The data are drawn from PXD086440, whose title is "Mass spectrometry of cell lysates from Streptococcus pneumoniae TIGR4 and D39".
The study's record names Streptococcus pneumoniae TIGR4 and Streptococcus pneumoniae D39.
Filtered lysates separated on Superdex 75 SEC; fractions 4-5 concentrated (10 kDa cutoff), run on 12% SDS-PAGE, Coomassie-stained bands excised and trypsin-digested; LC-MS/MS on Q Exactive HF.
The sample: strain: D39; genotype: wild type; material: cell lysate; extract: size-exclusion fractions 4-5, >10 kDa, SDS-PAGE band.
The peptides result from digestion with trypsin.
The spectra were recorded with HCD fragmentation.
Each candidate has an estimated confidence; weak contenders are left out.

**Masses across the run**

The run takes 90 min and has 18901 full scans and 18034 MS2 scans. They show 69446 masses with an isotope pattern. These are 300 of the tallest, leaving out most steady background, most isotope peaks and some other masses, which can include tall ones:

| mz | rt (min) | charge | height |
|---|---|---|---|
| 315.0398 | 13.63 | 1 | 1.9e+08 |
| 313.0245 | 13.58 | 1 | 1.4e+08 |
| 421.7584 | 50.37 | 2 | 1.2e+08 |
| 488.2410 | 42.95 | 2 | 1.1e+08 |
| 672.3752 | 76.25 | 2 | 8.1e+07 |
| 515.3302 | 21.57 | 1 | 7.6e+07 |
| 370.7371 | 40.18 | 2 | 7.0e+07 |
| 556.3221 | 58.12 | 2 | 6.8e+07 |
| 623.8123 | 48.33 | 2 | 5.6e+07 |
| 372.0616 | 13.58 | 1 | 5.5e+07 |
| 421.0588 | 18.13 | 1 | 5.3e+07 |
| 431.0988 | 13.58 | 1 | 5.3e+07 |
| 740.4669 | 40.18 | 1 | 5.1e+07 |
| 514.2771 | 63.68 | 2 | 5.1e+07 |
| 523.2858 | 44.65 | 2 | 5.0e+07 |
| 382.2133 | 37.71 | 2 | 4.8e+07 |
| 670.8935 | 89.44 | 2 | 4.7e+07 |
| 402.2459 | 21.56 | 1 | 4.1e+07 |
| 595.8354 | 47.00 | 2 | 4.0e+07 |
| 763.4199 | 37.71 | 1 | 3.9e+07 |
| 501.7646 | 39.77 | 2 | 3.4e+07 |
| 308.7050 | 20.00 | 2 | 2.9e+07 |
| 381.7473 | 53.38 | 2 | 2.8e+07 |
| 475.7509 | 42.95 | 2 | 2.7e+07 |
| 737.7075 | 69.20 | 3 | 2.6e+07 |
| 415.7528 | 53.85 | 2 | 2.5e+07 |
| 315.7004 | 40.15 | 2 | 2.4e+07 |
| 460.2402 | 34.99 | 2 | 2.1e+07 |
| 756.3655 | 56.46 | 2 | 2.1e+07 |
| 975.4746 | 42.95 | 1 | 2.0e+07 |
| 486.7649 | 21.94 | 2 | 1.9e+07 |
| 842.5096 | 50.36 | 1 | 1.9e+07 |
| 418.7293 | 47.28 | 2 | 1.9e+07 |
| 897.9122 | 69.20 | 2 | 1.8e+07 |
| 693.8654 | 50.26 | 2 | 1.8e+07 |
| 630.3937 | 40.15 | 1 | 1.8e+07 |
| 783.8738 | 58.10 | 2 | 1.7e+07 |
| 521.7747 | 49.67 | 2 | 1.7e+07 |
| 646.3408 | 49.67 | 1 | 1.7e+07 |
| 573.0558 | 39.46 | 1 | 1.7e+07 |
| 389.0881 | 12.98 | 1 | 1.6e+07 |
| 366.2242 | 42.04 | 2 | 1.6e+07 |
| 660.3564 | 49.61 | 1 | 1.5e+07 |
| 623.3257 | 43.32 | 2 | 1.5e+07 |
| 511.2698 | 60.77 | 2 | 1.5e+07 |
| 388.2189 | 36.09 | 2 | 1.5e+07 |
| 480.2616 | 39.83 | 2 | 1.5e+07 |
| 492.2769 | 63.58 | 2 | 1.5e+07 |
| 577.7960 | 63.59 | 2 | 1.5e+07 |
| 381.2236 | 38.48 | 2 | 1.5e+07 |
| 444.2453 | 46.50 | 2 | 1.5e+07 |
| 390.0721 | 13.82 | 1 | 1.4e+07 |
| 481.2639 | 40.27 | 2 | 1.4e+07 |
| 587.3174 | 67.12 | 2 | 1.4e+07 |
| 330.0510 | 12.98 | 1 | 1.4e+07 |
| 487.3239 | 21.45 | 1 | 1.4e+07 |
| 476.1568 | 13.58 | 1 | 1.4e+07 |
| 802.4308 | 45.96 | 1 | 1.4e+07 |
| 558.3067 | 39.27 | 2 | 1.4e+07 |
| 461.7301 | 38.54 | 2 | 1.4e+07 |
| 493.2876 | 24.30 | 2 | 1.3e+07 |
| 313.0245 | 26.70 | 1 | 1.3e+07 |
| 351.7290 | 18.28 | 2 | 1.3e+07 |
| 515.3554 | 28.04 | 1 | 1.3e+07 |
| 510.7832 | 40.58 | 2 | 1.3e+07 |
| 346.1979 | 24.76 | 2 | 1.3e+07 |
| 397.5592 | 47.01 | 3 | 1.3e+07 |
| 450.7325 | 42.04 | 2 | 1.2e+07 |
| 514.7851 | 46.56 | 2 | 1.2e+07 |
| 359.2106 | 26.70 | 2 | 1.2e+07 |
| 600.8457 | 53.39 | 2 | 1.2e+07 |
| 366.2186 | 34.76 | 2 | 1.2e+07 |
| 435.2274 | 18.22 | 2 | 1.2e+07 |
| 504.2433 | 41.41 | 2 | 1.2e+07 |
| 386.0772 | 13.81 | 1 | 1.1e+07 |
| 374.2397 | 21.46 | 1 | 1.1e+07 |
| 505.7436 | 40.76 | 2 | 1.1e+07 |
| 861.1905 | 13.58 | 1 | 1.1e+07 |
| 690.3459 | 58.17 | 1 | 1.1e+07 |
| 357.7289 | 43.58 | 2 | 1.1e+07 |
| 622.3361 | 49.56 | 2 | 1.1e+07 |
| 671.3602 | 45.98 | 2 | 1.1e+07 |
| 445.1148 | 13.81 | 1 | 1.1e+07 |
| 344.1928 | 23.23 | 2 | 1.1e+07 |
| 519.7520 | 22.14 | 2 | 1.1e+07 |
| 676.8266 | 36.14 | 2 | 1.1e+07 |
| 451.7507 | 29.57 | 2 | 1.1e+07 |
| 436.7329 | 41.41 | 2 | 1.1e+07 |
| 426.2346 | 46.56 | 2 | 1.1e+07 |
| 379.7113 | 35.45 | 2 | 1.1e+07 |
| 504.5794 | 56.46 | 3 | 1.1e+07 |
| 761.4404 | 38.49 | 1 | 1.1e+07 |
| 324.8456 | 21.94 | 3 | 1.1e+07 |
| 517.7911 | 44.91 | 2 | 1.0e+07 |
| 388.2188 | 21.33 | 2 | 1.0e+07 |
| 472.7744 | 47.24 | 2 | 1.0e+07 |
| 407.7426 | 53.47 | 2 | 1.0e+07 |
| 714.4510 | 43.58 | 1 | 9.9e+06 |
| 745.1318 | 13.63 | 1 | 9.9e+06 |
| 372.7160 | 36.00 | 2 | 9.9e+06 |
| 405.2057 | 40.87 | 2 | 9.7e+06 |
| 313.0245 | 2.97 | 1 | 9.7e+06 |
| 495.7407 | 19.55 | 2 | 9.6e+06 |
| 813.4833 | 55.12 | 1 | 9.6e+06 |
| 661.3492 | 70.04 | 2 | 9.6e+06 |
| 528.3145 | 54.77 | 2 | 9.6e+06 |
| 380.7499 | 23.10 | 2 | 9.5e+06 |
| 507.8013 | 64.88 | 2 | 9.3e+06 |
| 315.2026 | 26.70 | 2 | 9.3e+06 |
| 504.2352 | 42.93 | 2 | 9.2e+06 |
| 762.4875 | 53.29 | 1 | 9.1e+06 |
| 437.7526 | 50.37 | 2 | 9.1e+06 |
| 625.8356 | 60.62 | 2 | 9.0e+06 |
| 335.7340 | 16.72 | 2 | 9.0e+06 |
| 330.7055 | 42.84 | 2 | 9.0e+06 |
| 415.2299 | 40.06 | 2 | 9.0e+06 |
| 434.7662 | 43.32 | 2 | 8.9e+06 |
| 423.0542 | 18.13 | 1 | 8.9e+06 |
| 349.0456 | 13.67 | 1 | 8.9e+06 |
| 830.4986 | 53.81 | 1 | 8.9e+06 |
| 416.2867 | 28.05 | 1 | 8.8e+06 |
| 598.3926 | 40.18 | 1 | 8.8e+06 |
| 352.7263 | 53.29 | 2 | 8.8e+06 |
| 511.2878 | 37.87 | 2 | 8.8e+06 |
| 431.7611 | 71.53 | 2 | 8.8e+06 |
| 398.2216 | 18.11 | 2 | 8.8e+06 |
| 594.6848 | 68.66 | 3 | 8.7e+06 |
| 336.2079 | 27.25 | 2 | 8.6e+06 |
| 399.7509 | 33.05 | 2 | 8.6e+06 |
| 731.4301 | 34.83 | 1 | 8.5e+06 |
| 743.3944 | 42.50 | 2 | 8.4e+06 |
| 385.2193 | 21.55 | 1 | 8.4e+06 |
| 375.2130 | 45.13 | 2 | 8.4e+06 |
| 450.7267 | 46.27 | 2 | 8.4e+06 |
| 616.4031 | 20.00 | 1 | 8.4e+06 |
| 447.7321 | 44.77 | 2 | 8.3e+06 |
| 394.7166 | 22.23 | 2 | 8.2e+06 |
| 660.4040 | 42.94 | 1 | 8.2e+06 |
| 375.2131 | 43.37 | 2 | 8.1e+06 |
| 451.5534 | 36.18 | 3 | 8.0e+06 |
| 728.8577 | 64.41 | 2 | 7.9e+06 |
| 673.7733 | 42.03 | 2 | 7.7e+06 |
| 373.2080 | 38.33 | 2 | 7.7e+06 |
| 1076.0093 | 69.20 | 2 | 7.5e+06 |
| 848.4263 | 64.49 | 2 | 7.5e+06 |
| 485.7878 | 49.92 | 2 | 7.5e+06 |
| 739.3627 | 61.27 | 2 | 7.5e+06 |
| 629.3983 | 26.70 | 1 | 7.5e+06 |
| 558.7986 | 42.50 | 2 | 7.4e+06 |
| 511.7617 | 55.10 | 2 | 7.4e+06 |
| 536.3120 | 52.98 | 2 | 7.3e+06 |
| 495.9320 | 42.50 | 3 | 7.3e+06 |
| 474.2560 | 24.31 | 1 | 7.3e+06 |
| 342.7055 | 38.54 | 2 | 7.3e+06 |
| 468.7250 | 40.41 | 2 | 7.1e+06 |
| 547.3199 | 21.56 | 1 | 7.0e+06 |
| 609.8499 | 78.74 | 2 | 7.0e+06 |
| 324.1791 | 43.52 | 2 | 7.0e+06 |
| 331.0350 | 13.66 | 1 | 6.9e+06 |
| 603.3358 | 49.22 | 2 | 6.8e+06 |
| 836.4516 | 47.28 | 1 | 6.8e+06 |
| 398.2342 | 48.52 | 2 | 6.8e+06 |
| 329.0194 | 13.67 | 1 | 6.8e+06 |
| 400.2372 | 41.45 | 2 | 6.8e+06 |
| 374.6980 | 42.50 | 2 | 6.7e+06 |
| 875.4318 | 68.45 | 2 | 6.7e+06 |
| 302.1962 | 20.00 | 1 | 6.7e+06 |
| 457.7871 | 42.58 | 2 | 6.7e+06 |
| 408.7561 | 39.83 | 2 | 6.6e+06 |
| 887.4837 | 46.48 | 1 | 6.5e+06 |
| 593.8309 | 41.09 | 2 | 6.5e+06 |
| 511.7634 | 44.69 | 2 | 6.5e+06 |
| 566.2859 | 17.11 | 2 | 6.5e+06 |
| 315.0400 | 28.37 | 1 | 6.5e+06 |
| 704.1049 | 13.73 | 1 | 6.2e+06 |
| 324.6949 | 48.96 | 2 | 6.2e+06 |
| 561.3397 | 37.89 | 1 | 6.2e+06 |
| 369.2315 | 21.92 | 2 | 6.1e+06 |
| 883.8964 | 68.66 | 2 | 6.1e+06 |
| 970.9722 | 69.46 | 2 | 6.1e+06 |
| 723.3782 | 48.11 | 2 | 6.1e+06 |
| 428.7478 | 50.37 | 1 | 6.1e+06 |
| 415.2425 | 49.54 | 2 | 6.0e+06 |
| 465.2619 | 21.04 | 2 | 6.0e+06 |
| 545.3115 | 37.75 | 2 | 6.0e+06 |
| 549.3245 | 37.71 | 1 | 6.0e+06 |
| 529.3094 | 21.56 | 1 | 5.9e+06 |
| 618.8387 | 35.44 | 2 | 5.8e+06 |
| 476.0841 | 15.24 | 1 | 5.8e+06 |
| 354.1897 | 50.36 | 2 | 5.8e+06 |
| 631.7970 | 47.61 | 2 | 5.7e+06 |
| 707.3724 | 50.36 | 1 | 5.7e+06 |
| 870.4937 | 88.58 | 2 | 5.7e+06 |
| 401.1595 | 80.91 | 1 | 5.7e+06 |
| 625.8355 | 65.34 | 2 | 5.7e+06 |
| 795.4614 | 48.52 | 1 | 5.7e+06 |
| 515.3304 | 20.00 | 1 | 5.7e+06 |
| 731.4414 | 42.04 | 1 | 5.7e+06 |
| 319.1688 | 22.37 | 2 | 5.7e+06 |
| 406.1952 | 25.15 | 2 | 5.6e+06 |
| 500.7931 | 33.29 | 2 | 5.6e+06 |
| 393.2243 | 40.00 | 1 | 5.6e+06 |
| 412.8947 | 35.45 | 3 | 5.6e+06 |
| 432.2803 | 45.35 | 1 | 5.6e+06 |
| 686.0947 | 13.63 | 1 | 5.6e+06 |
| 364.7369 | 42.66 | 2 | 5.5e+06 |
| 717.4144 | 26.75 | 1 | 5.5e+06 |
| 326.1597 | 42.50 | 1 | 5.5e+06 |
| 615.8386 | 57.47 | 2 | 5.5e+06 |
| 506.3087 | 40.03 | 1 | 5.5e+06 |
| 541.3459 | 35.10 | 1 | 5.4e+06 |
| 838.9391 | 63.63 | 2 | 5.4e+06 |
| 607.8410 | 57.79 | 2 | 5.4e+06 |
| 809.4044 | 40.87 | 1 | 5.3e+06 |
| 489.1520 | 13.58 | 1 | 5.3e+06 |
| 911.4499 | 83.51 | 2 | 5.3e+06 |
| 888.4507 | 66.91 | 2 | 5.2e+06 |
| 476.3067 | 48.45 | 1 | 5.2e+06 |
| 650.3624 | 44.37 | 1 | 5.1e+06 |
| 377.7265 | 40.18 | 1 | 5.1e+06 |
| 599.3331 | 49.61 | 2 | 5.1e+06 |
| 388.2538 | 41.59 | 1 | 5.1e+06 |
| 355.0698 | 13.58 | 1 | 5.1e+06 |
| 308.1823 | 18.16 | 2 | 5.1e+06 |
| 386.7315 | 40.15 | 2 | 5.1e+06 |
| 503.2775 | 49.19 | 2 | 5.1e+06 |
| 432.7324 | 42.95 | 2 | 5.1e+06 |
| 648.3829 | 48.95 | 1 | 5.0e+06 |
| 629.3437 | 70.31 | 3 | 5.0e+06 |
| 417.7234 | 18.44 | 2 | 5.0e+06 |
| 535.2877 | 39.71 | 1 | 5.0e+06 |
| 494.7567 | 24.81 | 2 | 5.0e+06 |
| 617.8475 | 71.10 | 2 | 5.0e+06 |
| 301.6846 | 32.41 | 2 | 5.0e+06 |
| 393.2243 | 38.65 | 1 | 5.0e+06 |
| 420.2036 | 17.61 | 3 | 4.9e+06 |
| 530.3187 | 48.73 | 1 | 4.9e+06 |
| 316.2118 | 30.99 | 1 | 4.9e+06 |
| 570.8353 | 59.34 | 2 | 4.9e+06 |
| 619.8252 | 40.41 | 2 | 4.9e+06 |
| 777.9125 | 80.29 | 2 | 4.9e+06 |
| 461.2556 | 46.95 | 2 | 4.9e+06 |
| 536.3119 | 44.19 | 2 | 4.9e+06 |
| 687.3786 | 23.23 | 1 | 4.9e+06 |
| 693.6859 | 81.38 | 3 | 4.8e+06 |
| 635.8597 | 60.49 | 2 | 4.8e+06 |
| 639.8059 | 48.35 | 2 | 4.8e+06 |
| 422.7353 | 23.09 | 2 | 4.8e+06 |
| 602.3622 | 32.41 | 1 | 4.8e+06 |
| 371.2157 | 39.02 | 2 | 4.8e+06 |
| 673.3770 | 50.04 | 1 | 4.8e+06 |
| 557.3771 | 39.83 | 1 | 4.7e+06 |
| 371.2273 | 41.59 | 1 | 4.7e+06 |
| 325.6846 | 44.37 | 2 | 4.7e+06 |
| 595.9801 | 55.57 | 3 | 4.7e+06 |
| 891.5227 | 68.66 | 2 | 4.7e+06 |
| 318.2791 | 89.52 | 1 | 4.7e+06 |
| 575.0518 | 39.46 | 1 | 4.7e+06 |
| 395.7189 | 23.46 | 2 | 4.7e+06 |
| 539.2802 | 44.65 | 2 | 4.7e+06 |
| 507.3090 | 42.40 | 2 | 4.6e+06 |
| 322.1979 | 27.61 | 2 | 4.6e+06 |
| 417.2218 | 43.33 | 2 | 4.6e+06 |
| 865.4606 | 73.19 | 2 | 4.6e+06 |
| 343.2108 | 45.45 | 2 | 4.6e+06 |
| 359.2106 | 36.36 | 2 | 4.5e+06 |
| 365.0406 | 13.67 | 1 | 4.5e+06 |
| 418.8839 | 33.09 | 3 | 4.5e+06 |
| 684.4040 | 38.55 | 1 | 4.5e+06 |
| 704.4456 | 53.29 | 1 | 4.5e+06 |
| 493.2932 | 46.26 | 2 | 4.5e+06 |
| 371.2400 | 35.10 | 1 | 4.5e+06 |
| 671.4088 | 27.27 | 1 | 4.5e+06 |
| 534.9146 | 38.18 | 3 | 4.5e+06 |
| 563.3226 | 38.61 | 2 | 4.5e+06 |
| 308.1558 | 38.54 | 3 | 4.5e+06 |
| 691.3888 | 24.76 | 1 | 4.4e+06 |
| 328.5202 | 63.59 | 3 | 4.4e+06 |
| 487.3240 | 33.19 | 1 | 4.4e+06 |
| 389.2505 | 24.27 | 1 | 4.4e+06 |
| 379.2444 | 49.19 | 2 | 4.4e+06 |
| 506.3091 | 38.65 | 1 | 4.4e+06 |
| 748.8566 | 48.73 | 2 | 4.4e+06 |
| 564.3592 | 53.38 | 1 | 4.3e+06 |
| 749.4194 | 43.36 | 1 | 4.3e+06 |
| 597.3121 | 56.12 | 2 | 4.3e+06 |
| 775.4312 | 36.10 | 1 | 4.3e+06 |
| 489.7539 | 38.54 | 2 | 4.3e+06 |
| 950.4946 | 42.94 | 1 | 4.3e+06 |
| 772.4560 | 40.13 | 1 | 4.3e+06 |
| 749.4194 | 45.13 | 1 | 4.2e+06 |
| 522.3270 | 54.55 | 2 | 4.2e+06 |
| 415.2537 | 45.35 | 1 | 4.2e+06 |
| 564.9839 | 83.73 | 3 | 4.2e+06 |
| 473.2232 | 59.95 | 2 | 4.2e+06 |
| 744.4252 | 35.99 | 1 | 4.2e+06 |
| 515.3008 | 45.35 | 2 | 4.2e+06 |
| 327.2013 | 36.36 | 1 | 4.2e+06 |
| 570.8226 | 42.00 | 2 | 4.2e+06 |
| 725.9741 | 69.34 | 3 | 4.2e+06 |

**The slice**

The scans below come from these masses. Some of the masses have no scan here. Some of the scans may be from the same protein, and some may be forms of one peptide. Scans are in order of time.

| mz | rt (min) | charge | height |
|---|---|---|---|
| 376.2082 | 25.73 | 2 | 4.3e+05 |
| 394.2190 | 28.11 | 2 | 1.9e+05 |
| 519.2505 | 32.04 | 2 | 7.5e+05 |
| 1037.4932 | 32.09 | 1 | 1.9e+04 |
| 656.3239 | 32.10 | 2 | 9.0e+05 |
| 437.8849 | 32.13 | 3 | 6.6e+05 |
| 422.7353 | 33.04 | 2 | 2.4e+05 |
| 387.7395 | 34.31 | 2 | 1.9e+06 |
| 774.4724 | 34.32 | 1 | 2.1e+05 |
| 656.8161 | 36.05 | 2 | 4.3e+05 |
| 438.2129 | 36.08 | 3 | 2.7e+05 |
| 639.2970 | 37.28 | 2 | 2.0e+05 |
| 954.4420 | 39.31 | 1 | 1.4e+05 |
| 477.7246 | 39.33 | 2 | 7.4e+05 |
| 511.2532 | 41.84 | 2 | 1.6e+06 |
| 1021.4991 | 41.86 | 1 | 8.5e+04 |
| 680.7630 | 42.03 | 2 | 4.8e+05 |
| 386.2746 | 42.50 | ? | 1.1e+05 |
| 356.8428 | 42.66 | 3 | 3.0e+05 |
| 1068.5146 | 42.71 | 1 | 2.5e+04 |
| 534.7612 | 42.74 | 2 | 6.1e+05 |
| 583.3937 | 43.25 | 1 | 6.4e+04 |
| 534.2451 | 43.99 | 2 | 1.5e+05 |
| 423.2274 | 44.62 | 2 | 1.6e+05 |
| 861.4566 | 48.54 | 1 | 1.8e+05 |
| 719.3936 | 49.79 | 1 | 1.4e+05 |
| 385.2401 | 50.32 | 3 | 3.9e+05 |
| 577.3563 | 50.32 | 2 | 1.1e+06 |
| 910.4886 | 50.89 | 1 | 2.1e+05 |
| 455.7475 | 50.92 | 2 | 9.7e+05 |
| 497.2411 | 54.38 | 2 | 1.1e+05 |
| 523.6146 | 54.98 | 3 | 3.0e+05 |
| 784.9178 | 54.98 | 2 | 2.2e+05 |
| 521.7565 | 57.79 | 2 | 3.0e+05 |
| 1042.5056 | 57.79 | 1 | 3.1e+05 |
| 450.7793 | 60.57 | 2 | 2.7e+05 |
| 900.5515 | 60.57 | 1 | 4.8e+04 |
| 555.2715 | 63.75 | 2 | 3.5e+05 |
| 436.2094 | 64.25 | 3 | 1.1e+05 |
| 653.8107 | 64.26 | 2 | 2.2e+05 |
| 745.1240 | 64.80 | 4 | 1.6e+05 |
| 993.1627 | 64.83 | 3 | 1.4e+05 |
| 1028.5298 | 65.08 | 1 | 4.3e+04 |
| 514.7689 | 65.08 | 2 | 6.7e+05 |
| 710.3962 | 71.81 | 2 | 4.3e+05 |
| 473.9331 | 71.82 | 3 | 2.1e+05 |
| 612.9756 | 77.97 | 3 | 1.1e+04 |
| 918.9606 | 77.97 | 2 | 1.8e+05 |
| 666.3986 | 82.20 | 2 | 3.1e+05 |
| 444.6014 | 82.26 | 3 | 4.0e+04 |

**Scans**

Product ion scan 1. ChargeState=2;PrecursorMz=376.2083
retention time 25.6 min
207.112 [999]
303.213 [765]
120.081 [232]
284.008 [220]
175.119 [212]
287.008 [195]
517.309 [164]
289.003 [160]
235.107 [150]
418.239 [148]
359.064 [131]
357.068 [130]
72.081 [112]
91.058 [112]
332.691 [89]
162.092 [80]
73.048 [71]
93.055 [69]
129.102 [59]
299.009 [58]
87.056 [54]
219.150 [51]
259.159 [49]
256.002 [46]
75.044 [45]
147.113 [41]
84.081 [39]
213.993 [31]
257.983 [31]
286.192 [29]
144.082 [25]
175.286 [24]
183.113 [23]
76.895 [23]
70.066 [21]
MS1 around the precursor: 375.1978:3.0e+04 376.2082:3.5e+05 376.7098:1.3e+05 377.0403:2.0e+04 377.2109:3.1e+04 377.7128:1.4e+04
Annotation: nothing assigned
Possible peptides: not identified

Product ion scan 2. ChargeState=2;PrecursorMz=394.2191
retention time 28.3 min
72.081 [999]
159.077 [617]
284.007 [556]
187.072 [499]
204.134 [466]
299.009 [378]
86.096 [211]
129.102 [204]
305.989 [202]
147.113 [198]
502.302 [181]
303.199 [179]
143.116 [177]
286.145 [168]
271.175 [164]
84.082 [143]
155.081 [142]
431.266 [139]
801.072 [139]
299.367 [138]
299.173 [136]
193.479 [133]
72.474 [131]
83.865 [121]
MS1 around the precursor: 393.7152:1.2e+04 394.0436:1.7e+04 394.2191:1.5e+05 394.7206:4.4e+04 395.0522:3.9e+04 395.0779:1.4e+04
Annotation: y1 +K (147.113) | y2 +G (204.134) | y3 +V (303.199) | y5 +GA (431.266) | y6 +A (502.302) | b2 +DA (187.072) | b3 +V (286.145) | y1-H2O (129.102) | a2 (159.077) | int AVAG (299.173) | imm. V (72.081) | imm. K-NH3 (84.082)
Possible peptides:
1. DAVAGAVGK (confidence 99%)
Protein: Ribosome maturation factor RimP (rimP, Q97S61)

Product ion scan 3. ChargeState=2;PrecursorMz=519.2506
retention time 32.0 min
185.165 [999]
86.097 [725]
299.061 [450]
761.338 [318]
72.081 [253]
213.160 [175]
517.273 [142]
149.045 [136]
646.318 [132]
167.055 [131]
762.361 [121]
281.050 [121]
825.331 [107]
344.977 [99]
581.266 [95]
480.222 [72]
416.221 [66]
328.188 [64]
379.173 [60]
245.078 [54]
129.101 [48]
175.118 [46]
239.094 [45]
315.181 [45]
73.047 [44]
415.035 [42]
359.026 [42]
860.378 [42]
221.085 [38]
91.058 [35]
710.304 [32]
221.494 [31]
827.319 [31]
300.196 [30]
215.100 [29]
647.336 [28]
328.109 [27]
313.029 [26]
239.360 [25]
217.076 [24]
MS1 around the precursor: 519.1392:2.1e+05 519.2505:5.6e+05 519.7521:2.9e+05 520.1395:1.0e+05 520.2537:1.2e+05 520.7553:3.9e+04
Annotation: y1 +R (175.118) | y3 +GM[Oxidation] (379.173) | y4 +T (480.222) | y5 +T (581.266) | y6 +E (710.304) | y7 +D (825.331) | b2 +LV (213.160) | b3 +D (328.188) | y4-CH4SO (416.221) | y5-CH4SO (517.273) | y7-CH4SO (761.338) | a2 (185.165) | a3 (300.196) | int VD (215.100) | imm. V (72.081) | imm. L/I (86.097)
Possible peptides:
1. LVDETTGM[Oxidation]R (confidence 99%)
Protein: a variant or close relative of UTP--glucose-1-phosphate uridylyltransferase (cap4C, P58313)

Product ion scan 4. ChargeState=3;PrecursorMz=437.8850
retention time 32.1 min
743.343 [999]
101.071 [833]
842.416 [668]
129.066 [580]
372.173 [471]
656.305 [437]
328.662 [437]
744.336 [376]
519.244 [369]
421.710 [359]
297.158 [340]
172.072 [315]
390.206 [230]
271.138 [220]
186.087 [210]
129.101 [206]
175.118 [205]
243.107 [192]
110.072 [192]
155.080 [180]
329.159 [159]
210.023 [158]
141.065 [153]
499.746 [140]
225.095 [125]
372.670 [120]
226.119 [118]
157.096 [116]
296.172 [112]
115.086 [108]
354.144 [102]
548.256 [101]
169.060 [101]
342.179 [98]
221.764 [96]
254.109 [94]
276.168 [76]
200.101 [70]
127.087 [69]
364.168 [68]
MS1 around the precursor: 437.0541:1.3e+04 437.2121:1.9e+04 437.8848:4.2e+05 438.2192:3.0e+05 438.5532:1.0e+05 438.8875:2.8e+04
Annotation: y1 +R (175.118) | y2 +T (276.168) | y3 +N (390.206) | y4 +E (519.244) | y5 +H (656.305) | y5^2+ (328.662) | y6 +S (743.343) | y6^2+ (372.173) | y7 +V (842.416) | y7^2+ (421.710) | y9^2+ +GV (499.746) | b2 +GA (129.066) | b3 +A (200.101) | y10-NH3^2+ (548.256) | b5-NH3 (354.144) | a2 (101.071) | int GV-CO (129.101) | int GV (157.096) | int NG (172.072) | int AN (186.087) | int SH (225.095) | int ANG (243.107) | int NGV (271.138) | imm. H (110.072)
Possible peptides:
1. GAANGVVSHENTR (confidence 99%)
Protein: Stress response regulator gls24 homolog (SPD_1590, A0A0H2ZNN3)

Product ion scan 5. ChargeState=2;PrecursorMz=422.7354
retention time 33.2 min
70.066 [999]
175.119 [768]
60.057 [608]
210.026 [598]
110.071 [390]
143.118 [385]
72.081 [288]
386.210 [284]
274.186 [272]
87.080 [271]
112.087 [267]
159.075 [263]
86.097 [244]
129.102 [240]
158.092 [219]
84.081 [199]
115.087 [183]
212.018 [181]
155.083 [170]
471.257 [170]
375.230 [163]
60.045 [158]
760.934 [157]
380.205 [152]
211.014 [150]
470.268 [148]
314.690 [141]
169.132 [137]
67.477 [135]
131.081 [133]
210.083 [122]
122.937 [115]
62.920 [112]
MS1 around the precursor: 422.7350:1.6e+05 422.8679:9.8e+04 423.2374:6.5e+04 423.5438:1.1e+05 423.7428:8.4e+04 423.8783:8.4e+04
Annotation: nothing assigned
Possible peptides: no reliable match

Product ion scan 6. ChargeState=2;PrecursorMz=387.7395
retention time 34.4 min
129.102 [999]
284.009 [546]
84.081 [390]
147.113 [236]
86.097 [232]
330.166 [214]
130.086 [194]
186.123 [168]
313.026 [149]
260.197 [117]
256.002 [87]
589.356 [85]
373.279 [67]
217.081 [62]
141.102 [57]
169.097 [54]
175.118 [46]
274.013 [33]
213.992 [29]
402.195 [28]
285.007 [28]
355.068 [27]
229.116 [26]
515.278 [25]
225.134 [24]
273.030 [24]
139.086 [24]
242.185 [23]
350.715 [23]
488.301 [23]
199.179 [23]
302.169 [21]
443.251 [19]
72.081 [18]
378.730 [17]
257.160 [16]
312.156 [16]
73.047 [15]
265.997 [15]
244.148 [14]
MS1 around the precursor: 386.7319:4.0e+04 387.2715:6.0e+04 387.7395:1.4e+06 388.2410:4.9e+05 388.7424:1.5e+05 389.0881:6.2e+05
Annotation: y1 +K (147.113) | y2 +L (260.197) | y3 +L (373.279) | y4 +D (488.301) | y5 +T (589.356) | b2 +GK (186.123) | b4 +TD (402.195) | b5 +L (515.278) | y1-H2O (129.102) | y1-NH3 (130.086) | y2-H2O (242.185) | y6-NH3^2+ (350.715) | b2-NH3 (169.097) | precursor-H2O^2+ (378.730) | int TDL-H2O (312.156) | int TDL (330.166) | int TDLL (443.251) | imm. K-NH3 (84.081) | imm. L/I (86.097)
Possible peptides:
1. GKTDLLK (confidence 99%)
Protein: UTP--glucose-1-phosphate uridylyltransferase (cap4C, P58313)

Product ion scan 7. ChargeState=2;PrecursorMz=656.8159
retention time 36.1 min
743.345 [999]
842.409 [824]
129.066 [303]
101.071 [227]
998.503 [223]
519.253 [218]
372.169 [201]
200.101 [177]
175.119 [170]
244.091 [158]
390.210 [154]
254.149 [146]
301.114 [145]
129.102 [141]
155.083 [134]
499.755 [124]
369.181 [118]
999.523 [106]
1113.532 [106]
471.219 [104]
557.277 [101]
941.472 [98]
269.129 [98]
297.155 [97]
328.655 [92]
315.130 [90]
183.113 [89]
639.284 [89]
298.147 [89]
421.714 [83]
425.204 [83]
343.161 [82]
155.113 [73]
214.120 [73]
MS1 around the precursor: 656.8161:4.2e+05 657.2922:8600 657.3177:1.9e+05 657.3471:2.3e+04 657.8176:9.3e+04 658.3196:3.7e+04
Compared with scan 4, the neutral mass is about 0.98 Da heavier. The peaks in common include scan 4's b3, y1, y3, y4, y6, y7, y7^2+ and y9^2+.
Annotation: y1 +R (175.119) | y3 +NT (390.210) | y4 +E (519.253) | y6 +SH (743.345) | y7 +V (842.409) | y7^2+ (421.714) | y8 +V (941.472) | y9 +G (998.503) | y9^2+ (499.755) | y10 +N[Deamidated] (1113.532) | b2 +GA (129.066) | b3 +A (200.101) | b4 +N[Deamidated] (315.130) | b6 +GV (471.219) | y5-NH3 (639.284) | a2 (101.071) | int EN (244.091) | int AN[Deamidated]GV (343.161)
Possible peptides:
1. GAAN[Deamidated]GVVSHENTR (confidence 99%)
Protein: Stress response regulator gls24 homolog (SPD_1590, A0A0H2ZNN3)

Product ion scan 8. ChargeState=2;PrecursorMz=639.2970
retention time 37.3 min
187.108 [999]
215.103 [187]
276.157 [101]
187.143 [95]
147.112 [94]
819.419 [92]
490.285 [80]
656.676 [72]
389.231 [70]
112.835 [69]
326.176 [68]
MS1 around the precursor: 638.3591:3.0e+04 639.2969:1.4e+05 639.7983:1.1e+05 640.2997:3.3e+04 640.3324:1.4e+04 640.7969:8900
Annotation: y1 +K (147.112) | y2 +E (276.157) | y4 +TI (490.285) | y7 +NSQ (819.419) | b2 +DV (215.103) | a2 (187.108)
Possible peptides:
1. DVEDNSQTIEK (confidence 99%)
Protein: Cell division protein FtsX (ftsX, Q04LE4)

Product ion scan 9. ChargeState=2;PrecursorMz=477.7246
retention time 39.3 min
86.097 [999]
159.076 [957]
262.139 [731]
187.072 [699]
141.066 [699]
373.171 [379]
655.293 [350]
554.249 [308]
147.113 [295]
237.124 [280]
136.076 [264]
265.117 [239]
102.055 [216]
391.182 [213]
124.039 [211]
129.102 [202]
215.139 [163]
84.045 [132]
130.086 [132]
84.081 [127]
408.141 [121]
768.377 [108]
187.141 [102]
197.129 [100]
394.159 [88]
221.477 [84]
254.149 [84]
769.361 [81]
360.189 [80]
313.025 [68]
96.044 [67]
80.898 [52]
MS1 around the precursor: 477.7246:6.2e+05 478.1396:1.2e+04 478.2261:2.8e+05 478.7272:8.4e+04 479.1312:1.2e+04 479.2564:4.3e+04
Annotation: y1 +K (147.113) | y2 +D (262.139) | y3 +E (391.182) | y4 +Y (554.249) | y5 +T (655.293) | y6 +L (768.377) | b2 +GE (187.072) | y1-H2O (129.102) | y1-NH3 (130.086) | y3-H2O (373.171) | a2 (159.076) | int LT-H2O (197.129) | int LT (215.139) | int TY-CO (237.124) | int TY (265.117) | int TYE (394.159) | int YED (408.141) | imm. E-H2O (84.045) | imm. K-NH3 (84.081) | imm. L/I (86.097) | imm. E (102.055) | imm. Y (136.076)
Possible peptides:
1. GELTYEDK (confidence 99%)
Protein: Stress response regulator gls24 homolog (SPD_1590, A0A0H2ZNN3)

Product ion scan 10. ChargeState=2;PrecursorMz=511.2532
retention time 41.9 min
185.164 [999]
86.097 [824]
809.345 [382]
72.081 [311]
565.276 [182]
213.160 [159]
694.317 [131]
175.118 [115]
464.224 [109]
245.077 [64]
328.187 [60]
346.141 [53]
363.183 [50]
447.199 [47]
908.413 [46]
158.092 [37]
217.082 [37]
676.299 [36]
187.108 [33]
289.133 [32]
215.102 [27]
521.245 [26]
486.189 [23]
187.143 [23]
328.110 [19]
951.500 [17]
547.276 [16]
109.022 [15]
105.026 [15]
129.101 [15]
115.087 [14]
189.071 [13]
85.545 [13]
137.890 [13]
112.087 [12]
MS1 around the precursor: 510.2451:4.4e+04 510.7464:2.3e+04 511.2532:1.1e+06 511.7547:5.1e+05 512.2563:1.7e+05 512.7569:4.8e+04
Compared with scan 3, this peptide measures about 15.99 Da lighter. Shared peaks include that scan's b2, b3 and y1. Shifted by that mass: that scan's y3 to 363.183, y4 to 464.224, y5 to 565.276, y6 to 694.317, y7 to 809.345.
Annotation: y1 +R (175.118) | y3 +GM (363.183) | y4 +T (464.224) | y5 +T (565.276) | y6 +E (694.317) | y7 +D (809.345) | y8 +V (908.413) | b2 +LV (213.160) | b3 +D (328.187) | y1-NH3 (158.092) | y2-NH3 (289.133) | y4-NH3 (447.199) | a2 (185.164) | int VD-CO (187.108) | int VD (215.102) | int DE-CO (217.082) | int DE (245.077) | imm. V (72.081) | imm. L/I (86.097) | imm. R-NH3 (112.087)
Possible peptides:
1. LVDETTGMR (confidence 99%)
Protein: a variant or close relative of UTP--glucose-1-phosphate uridylyltransferase (cap4C, P58313)

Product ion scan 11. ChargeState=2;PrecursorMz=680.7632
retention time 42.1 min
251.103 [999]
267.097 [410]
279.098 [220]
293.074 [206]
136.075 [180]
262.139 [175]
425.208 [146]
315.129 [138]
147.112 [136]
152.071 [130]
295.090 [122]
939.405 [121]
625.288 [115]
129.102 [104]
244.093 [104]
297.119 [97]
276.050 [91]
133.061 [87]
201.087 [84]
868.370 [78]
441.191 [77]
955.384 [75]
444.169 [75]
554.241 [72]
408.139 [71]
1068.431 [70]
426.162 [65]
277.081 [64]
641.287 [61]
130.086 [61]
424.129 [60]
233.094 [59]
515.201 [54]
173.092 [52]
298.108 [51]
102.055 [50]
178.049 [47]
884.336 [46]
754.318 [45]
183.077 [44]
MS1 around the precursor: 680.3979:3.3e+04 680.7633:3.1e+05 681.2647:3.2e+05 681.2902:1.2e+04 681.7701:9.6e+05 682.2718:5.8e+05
Annotation: nothing assigned
Possible peptides: unidentified

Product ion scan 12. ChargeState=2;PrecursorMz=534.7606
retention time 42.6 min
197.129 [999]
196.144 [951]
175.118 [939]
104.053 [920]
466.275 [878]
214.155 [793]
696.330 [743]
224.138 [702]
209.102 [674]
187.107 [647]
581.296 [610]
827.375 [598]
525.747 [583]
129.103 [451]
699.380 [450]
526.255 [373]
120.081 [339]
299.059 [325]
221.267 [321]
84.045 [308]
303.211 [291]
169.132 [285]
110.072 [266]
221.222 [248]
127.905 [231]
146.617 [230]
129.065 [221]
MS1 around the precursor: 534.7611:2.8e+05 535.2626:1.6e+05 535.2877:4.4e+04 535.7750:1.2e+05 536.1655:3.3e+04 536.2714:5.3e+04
Annotation: y1 +R (175.118) | y2 +K (303.211) | y3 +Y (466.275) | y4 +D (581.296) | y5 +D (696.330) | y6 +M (827.375) | b2-H2O (224.138) | a2 (214.155) | precursor-H2O^2+ (525.747) | precursor-NH3^2+ (526.255) | imm. Q-NH3 (84.045) | imm. M (104.053)
Possible peptides:
1. QLMDDYKR (confidence 99%)
Protein: a variant or close relative of UTP--glucose-1-phosphate uridylyltransferase (cap4C, P58313)

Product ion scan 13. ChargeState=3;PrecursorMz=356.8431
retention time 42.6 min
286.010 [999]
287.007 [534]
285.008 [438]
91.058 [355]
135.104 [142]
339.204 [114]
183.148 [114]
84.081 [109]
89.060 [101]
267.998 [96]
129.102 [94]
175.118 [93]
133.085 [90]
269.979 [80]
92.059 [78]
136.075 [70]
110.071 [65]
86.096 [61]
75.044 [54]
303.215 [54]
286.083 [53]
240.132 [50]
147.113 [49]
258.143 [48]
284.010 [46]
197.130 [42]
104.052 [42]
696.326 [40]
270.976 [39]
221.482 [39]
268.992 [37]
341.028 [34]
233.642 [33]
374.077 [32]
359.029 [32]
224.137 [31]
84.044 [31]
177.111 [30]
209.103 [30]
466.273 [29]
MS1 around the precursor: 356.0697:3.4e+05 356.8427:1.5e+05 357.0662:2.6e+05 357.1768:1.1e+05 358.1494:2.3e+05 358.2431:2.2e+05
The same neutral mass as scan 12, in a different charge state and at about the same time. The peaks in common include scan 12's y1, y2, y3 and y5.
Annotation: y1 +R (175.118) | y2 +K (303.215) | y3 +Y (466.273) | y3^2+ (233.642) | y5 +DD (696.326) | b2-H2O (224.137) | imm. Q-NH3 (84.044) | imm. K-NH3 (84.081) | imm. L/I (86.096) | imm. M (104.052) | imm. Y (136.075)
Possible peptides:
1. QLMDDYKR (confidence 90%)
Protein: a variant or close relative of UTP--glucose-1-phosphate uridylyltransferase (cap4C, P58313)

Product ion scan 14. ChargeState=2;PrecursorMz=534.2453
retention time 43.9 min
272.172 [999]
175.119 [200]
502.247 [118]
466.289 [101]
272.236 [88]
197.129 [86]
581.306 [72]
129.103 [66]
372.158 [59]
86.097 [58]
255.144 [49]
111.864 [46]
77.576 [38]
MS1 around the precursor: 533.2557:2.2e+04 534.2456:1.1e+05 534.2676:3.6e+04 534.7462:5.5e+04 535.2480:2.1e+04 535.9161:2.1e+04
Annotation: y1 +R (175.119) | y4 +DYK (581.306) | b3 +[Gln->pyro-Glu]-QLM[Oxidation] (372.158) | a2 (197.129) | precursor-CH4SO^2+ (502.247) | imm. L/I (86.097)
Possible peptides:
1. [Gln->pyro-Glu]-QLM[Oxidation]DDYKR (confidence 90%)
Protein: a variant or close relative of UTP--glucose-1-phosphate uridylyltransferase (cap4C, P58313)

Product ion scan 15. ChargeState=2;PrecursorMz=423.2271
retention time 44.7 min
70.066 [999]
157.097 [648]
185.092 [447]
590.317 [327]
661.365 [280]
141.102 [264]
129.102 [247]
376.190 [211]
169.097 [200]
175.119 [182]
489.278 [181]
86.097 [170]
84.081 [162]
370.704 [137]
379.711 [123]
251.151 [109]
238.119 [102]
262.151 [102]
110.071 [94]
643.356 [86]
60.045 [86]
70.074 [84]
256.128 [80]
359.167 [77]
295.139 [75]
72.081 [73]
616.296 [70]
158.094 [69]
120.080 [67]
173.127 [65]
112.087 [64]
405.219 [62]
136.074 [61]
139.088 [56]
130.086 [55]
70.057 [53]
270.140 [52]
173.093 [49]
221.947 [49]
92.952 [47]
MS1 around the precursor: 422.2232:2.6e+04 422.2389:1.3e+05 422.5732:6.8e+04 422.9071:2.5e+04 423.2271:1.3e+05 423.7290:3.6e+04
Annotation: nothing assigned
Possible peptides: not identified

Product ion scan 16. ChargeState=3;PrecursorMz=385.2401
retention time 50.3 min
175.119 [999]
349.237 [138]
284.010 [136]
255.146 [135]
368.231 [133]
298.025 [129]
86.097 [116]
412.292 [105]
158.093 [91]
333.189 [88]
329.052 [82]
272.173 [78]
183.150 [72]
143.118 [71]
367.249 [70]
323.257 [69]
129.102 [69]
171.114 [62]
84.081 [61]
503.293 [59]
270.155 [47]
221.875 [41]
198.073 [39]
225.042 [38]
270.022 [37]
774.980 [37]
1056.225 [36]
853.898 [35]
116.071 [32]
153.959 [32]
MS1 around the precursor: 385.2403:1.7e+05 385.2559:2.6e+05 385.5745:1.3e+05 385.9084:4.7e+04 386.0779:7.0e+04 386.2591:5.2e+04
Annotation: y1 +R (175.119) | y3 +GT (333.189) | y5 +GL (503.293) | b4 (412.292) | y1-NH3 (158.093) | int AV-CO (143.118) | int AV (171.114) | imm. K-NH3 (84.081) | imm. L/I (86.097)
Possible peptides:
1. KAVIPAAGLGTR (confidence 90%)
Protein: UTP--glucose-1-phosphate uridylyltransferase (cap4C, P58313) (or a close relative)

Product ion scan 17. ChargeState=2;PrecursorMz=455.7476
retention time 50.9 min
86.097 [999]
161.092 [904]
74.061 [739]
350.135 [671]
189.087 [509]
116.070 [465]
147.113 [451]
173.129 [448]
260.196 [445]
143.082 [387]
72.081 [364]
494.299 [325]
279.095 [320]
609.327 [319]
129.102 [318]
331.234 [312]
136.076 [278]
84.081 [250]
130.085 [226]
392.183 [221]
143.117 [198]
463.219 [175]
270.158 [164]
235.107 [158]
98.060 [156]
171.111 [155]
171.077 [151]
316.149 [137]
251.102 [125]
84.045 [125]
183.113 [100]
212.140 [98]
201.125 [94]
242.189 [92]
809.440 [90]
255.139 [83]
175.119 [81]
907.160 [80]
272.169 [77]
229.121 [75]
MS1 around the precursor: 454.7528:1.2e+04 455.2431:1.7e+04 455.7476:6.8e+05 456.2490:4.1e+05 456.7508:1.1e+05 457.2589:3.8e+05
Annotation: y1 +K (147.113) | y2 +L (260.196) | y3 +A (331.234) | y4 +Y (494.299) | y5 +D (609.327) | y7 +SI (809.440) | b2 +TS (189.087) | y1-H2O (129.102) | y1-NH3 (130.085) | b2-H2O (171.077) | a1 (74.061) | a2 (161.092) | int SI-CO (173.129) | int SI-H2O (183.113) | int SI (201.125) | int YA (235.107) | int DY-CO (251.102) | int DY (279.095) | int SID (316.149) | int DYA (350.135) | int IDY (392.183) | int IDYA (463.219) | imm. K-NH3 (84.081) | imm. L/I (86.097) | imm. Y (136.076)
Possible peptides:
1. TSIDYALK (confidence 99%)
Protein: UTP--glucose-1-phosphate uridylyltransferase (cap4C, P58313)

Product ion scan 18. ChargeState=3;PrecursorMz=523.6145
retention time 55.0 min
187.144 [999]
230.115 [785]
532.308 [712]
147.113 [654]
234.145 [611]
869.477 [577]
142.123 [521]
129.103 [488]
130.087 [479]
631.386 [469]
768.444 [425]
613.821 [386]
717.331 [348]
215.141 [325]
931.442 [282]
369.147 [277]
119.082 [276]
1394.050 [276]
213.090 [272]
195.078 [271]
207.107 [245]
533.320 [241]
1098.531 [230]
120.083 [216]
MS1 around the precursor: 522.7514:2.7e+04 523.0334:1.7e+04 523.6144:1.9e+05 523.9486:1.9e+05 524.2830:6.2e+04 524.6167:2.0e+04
Annotation: y1 +K (147.113) | y2 +S (234.145) | y5 +ANL (532.308) | y6 +V (631.386) | y7 +H (768.444) | y8 +T (869.477) | y11^2+ +EEV (613.821) | b2 +IT (215.141) | y1-H2O (129.103) | y1-NH3 (130.087) | a2 (187.144) | int TQ (230.115)
Possible peptides:
1. ITQEEVTHVANLSK (confidence 99%)
Protein: Aspartyl/glutamyl-tRNA(Asn/Gln) amidotransferase subunit C (gatC, Q04M40)

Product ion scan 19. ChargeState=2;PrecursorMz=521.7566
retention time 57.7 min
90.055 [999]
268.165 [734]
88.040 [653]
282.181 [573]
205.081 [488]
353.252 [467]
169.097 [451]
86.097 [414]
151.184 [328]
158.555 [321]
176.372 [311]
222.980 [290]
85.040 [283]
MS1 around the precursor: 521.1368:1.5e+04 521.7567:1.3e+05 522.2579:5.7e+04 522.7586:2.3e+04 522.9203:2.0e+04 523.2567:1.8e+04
Annotation: y1 +A (90.055) | y2 +D (205.081) | b3 +VPA (268.165) | int PA (169.097) | int PAI (282.181) | imm. L/I (86.097) | imm. D (88.040)
Possible peptides:
1. VPAILDDGGDA (confidence 90%)
Protein: Aspartyl/glutamyl-tRNA(Asn/Gln) amidotransferase subunit C (gatC, Q04M40)

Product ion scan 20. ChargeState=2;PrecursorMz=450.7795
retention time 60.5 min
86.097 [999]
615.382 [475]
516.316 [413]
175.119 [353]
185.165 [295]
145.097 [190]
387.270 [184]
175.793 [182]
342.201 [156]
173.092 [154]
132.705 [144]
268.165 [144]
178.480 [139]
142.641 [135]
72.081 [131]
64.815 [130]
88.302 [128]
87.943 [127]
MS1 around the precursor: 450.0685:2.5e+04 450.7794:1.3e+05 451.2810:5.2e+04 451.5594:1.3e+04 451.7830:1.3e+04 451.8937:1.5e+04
Annotation: y1 +R (175.119) | y3 +LV (387.270) | y4 +E (516.316) | y5 +V (615.382) | b2 +AT (173.092) | b3-H2O (268.165) | a2 (145.097) | int IVE (342.201) | imm. V (72.081) | imm. L/I (86.097)
Possible peptides:
1. ATIVELVR (confidence 99%)
Protein: Ribosome maturation factor RimP (rimP, Q97S61)

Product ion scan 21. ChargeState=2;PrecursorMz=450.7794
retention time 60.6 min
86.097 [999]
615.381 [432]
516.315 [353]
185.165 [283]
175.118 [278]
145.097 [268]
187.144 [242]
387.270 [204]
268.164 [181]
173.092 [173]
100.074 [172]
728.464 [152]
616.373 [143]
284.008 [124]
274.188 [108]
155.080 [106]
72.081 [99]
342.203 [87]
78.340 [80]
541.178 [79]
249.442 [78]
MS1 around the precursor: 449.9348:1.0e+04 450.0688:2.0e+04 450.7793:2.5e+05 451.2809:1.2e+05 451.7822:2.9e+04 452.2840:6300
Same precursor as scan 20 and at about the same time. Recurring here: scan 20's b2, y1, y3, y4 and y5.
Annotation: y1 +R (175.118) | y2 +V (274.188) | y3 +L (387.270) | y4 +E (516.315) | y5 +V (615.381) | y6 +I (728.464) | b2 +AT (173.092) | b2-H2O (155.080) | b3-H2O (268.164) | a2 (145.097) | int IVE (342.203) | imm. V (72.081) | imm. L/I (86.097)
Possible peptides:
1. ATIVELVR (confidence 99%)
Protein: Ribosome maturation factor RimP (rimP, Q97S61)

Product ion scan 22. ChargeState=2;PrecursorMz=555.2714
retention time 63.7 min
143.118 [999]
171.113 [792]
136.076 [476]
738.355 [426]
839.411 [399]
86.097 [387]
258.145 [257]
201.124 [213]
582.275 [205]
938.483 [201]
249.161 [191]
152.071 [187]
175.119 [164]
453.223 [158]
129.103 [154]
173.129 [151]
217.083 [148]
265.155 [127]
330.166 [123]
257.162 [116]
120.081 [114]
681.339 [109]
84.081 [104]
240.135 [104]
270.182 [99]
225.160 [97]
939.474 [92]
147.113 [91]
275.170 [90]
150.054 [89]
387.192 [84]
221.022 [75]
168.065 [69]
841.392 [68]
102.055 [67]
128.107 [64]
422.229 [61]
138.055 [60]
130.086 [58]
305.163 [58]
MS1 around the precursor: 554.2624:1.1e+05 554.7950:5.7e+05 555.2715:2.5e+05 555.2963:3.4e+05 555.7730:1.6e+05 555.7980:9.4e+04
Annotation: nothing assigned
Possible peptides: unassigned

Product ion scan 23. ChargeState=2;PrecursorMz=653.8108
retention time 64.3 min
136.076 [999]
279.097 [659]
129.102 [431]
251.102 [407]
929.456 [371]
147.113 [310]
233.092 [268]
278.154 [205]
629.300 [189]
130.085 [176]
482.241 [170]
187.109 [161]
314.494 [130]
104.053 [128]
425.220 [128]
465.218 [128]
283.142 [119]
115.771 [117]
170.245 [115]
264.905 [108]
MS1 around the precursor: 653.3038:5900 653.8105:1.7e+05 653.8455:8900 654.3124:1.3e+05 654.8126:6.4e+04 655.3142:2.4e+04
Annotation: y1 +K (147.113) | y2 +M (278.154) | y3 +F (425.220) | y4 +G (482.241) | y5 +F (629.300) | y8 +GDK (929.456) | b2 +YD (279.097) | y1-H2O (129.102) | y1-NH3 (130.085) | y4-NH3 (465.218) | a2 (251.102) | imm. M (104.053) | imm. Y (136.076)
Possible peptides:
1. YDVGDKFGFMK (confidence 99%)
Protein: UTP--glucose-1-phosphate uridylyltransferase (cap4C, P58313)

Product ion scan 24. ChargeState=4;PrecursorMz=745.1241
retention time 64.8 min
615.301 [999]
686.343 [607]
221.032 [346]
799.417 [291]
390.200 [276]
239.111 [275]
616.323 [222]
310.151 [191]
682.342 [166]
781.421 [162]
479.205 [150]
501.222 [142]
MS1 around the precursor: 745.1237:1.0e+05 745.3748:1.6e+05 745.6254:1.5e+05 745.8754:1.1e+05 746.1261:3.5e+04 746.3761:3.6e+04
Annotation: y4 (390.200) | y6 +PQ (615.301) | y7 +A (686.343) | y8 +I (799.417) | b2 +TH (239.111) | b3 +A (310.151) | b7 (682.342) | b8 +V (781.421) | y5-NH3 (501.222)
Possible peptides:
1. THASTIAVM[Oxidation]PVPHDEVSAYGVIAPQGEGK (confidence 90%)
Protein: UTP--glucose-1-phosphate uridylyltransferase (cap4C, P58313)

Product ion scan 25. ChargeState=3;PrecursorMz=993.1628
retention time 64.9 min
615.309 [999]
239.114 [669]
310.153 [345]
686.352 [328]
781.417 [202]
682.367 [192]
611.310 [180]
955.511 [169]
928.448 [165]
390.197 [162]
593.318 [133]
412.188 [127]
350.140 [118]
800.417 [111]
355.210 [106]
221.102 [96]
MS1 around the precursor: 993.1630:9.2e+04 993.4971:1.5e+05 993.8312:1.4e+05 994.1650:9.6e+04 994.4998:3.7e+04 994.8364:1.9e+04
Same neutral mass as scan 24, at another charge and at about the same time. Shared peaks include that scan's b2, b3, b8, y4, y6 and y7.
Annotation: y4 (390.197) | y6 +PQ (615.309) | y7 +A (686.352) | y10 +GVI (955.511) | b2 +TH (239.114) | b3 +A (310.153) | b6 +STI (611.310) | b8 +AV (781.417) | b9 +M[Oxidation] (928.448) | b2-H2O (221.102)
Possible peptides:
1. THASTIAVM[Oxidation]PVPHDEVSAYGVIAPQGEGK (confidence 90%)
Protein: UTP--glucose-1-phosphate uridylyltransferase (cap4C, P58313)

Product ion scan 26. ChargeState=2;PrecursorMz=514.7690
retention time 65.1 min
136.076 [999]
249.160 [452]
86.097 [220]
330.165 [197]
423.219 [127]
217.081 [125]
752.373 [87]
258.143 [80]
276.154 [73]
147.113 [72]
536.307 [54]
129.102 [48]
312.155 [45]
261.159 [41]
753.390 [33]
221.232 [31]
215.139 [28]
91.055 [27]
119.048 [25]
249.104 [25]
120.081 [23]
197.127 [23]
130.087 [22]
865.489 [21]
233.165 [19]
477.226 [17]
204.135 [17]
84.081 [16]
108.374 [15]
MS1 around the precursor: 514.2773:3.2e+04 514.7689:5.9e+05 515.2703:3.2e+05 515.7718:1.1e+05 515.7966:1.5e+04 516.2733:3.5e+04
Annotation: y1 +K (147.113) | y2 +E (276.154) | y3 +F (423.219) | b3 +ISE (330.165) | b6 +IYF (753.390) | y1-H2O (129.102) | y1-NH3 (130.087) | y2-H2O (258.143) | b3-H2O (312.155) | int SE (217.081) | imm. K-NH3 (84.081) | imm. L/I (86.097) | imm. F (120.081) | imm. Y (136.076)
Possible peptides:
1. ISEIYFEK (confidence 90%)
Protein: Bacitracin transport ATP-binding protein bcrA (ecsA_1, A0AAJ5P0T9)

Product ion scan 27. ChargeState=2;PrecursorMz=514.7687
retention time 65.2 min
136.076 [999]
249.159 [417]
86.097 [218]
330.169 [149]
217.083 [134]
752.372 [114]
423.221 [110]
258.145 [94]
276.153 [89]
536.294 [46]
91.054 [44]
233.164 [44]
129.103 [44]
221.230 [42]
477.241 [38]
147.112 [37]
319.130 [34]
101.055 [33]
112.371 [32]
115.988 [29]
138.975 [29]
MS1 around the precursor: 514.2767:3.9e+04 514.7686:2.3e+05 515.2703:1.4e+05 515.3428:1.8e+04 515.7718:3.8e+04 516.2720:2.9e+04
Same precursor as scan 26 and at about the same time. Recurring here: that scan's b3, y1, y2 and y3.
Annotation: y1 +K (147.112) | y2 +E (276.153) | y3 +F (423.221) | b3 +ISE (330.169) | y1-H2O (129.103) | y2-H2O (258.145) | int SE (217.083) | imm. L/I (86.097) | imm. Y (136.076)
Possible peptides:
1. ISEIYFEK (confidence 90%)
Protein: Bacitracin transport ATP-binding protein bcrA (ecsA_1, A0AAJ5P0T9)

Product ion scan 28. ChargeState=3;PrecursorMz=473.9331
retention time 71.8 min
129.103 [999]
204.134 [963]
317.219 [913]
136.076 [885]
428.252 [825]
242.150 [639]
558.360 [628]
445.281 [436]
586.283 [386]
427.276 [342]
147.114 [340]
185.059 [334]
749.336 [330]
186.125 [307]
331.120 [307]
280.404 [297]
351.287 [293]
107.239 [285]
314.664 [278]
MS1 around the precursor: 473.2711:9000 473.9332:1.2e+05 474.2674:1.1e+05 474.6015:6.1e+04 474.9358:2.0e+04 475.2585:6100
Annotation: y1 +K (147.114) | y2 +G (204.134) | y3 +L (317.219) | y4 +Q (445.281) | y5 +I (558.360) | b5 (586.283) | b6 +Y (749.336) | y1-H2O (129.103) | y2-H2O (186.125) | y4-NH3 (428.252) | int IQ (242.150) | imm. Y (136.076)
Possible peptides:
1. DDLKNYLIQLGK (confidence 99%)
Protein: UTP--glucose-1-phosphate uridylyltransferase (cap4C, P58313)

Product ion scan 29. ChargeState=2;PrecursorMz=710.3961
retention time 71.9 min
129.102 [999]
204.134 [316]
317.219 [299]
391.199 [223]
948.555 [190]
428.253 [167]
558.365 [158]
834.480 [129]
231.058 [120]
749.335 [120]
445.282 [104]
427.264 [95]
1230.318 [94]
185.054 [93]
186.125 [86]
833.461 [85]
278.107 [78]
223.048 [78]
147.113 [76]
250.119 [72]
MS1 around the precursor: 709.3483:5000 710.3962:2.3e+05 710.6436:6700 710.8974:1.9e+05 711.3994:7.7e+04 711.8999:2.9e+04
Same neutral mass as scan 28, in a different charge state and at about the same time. The peaks in common include scan 28's b6, y1, y2, y3, y4 and y5.
Annotation: y1 +K (147.113) | y2 +G (204.134) | y3 +L (317.219) | y4 +Q (445.282) | y5 +I (558.365) | y8 +NYL (948.555) | b2 +DD (231.058) | b6 (749.335) | y1-H2O (129.102) | y2-H2O (186.125) | y4-H2O (427.264) | y4-NH3 (428.253) | int NYL (391.199)
Possible peptides:
1. DDLKNYLIQLGK (confidence 99%)
Protein: UTP--glucose-1-phosphate uridylyltransferase (cap4C, P58313)

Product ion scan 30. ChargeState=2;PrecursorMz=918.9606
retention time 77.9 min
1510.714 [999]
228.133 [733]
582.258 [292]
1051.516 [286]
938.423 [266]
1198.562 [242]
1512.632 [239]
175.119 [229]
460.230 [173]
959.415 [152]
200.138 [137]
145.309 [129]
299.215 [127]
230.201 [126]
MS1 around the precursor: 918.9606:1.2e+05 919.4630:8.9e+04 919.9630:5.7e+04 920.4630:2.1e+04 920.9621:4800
Annotation: y1 +R (175.119) | y4 +EYD (582.258) | y7 +IQD (938.423) | y8 +L (1051.516) | y9 +F (1198.562) | y12 +PTN (1510.714) | b3 +GGL (228.133) | a3 (200.138)
Possible peptides:
1. GGLVPTNFLIQDEYDR (confidence 90%)
Protein: Branched-chain-amino-acid aminotransferase (ilvE, A0A0H2ZNB6)

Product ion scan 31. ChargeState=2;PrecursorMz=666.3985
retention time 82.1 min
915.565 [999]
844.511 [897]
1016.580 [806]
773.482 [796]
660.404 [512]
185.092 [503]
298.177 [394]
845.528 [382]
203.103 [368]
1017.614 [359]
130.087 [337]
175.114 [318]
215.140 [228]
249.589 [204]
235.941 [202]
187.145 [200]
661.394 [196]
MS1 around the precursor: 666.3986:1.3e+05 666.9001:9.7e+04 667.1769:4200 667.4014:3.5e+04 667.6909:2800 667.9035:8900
Annotation: y6 (660.404) | y7 +I (773.482) | y9 +AA (915.565) | b2 +TT (203.103) | b2-H2O (185.092) | b3-H2O (298.177) | int TL-CO (187.145) | int TL (215.140)
Possible peptides:
1. TTLTAAITTVLAR (confidence 90%)
Protein: Elongation factor Tu (tuf, Q04N79)

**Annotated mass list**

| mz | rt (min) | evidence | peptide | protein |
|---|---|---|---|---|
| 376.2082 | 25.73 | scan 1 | not assigned | - |
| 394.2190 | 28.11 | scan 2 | DAVAGAVGK | rimP |
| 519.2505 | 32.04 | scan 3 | LVDETTGM[Oxidation]R | a variant or close relative of cap4C |
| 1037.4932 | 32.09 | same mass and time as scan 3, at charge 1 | LVDETTGM[Oxidation]R | a variant or close relative of cap4C |
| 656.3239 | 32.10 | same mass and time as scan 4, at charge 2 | GAANGVVSHENTR | Stress response regulator gls24 homolog (A0A0H2ZNN3) |
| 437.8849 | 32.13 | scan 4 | GAANGVVSHENTR | Stress response regulator gls24 homolog (A0A0H2ZNN3) |
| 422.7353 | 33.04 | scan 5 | not assigned | - |
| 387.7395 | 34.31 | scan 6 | GKTDLLK | cap4C |
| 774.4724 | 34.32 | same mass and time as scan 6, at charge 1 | GKTDLLK | cap4C |
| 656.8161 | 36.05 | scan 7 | GAAN[Deamidated]GVVSHENTR | Stress response regulator gls24 homolog (A0A0H2ZNN3) |
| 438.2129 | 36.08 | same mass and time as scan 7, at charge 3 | GAAN[Deamidated]GVVSHENTR | Stress response regulator gls24 homolog (A0A0H2ZNN3) |
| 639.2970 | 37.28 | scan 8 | DVEDNSQTIEK | ftsX |
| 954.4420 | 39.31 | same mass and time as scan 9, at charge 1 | GELTYEDK | Stress response regulator gls24 homolog (A0A0H2ZNN3) |
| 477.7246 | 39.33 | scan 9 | GELTYEDK | Stress response regulator gls24 homolog (A0A0H2ZNN3) |
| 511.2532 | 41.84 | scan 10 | LVDETTGMR | a variant or close relative of cap4C |
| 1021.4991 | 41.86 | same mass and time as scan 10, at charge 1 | LVDETTGMR | a variant or close relative of cap4C |
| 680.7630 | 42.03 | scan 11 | not assigned | - |
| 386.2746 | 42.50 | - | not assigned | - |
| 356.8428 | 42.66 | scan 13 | QLMDDYKR | a variant or close relative of cap4C |
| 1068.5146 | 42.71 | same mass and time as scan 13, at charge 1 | QLMDDYKR | a variant or close relative of cap4C |
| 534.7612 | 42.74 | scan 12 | QLMDDYKR | a variant or close relative of cap4C |
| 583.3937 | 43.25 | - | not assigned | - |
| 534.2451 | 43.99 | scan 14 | [Gln->pyro-Glu]-QLM[Oxidation]DDYKR | a variant or close relative of cap4C |
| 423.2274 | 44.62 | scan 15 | not assigned | - |
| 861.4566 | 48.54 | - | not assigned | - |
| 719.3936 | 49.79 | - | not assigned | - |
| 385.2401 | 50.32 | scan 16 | KAVIPAAGLGTR | cap4C (or a close relative) |
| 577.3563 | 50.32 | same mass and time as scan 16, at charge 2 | KAVIPAAGLGTR | cap4C (or a close relative) |
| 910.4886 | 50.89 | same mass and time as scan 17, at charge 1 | TSIDYALK | cap4C |
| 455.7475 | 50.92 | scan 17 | TSIDYALK | cap4C |
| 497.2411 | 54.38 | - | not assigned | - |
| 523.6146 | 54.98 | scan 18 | ITQEEVTHVANLSK | gatC |
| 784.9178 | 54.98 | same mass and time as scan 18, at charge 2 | ITQEEVTHVANLSK | gatC |
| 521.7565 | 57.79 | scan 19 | VPAILDDGGDA | gatC |
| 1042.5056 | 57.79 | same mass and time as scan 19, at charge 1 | VPAILDDGGDA | gatC |
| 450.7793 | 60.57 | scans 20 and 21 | ATIVELVR | rimP |
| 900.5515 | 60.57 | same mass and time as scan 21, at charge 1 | ATIVELVR | rimP |
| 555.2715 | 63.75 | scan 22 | not assigned | - |
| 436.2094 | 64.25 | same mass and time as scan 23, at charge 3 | YDVGDKFGFMK | cap4C |
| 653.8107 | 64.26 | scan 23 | YDVGDKFGFMK | cap4C |
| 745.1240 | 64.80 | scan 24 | THASTIAVM[Oxidation]PVPHDEVSAYGVIAPQGEGK | cap4C |
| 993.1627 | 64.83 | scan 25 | THASTIAVM[Oxidation]PVPHDEVSAYGVIAPQGEGK | cap4C |
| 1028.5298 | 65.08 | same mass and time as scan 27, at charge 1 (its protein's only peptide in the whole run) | ISEIYFEK | Bacitracin transport ATP-binding protein bcrA (A0AAJ5P0T9) (rests on one peptide) |
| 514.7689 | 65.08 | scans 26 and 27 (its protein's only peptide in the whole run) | ISEIYFEK | Bacitracin transport ATP-binding protein bcrA (A0AAJ5P0T9) (rests on one peptide) |
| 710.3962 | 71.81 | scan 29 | DDLKNYLIQLGK | cap4C |
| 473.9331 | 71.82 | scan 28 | DDLKNYLIQLGK | cap4C |
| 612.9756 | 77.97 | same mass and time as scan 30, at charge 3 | GGLVPTNFLIQDEYDR | ilvE |
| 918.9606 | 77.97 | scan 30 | GGLVPTNFLIQDEYDR | ilvE |
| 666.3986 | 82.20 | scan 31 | TTLTAAITTVLAR | tuf |
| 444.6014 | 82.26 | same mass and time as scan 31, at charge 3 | TTLTAAITTVLAR | tuf |

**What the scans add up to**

- Scans 2, 20 and 21: 2 peptides of Ribosome maturation factor RimP (rimP, Q97S61). These scans cover residues 5-12 and 94-102 of its 159 residues.
- Scans 3, 6, 10, 12, 13, 14, 16, 17, 23, 24, 25, 28 and 29: 8 peptides of UTP--glucose-1-phosphate uridylyltransferase (cap4C, P58313) or of its close relatives.
- Scans 4, 7 and 9: 2 peptides of Stress response regulator gls24 homolog (SPD_1590, A0A0H2ZNN3). These scans cover residues 25-32 and 188-200 of its 202 residues.
- Scans 18 and 19: 2 peptides of Aspartyl/glutamyl-tRNA(Asn/Gln) amidotransferase subunit C (gatC, Q04M40). These scans cover residues 3-16 and 90-100 of its 100 residues.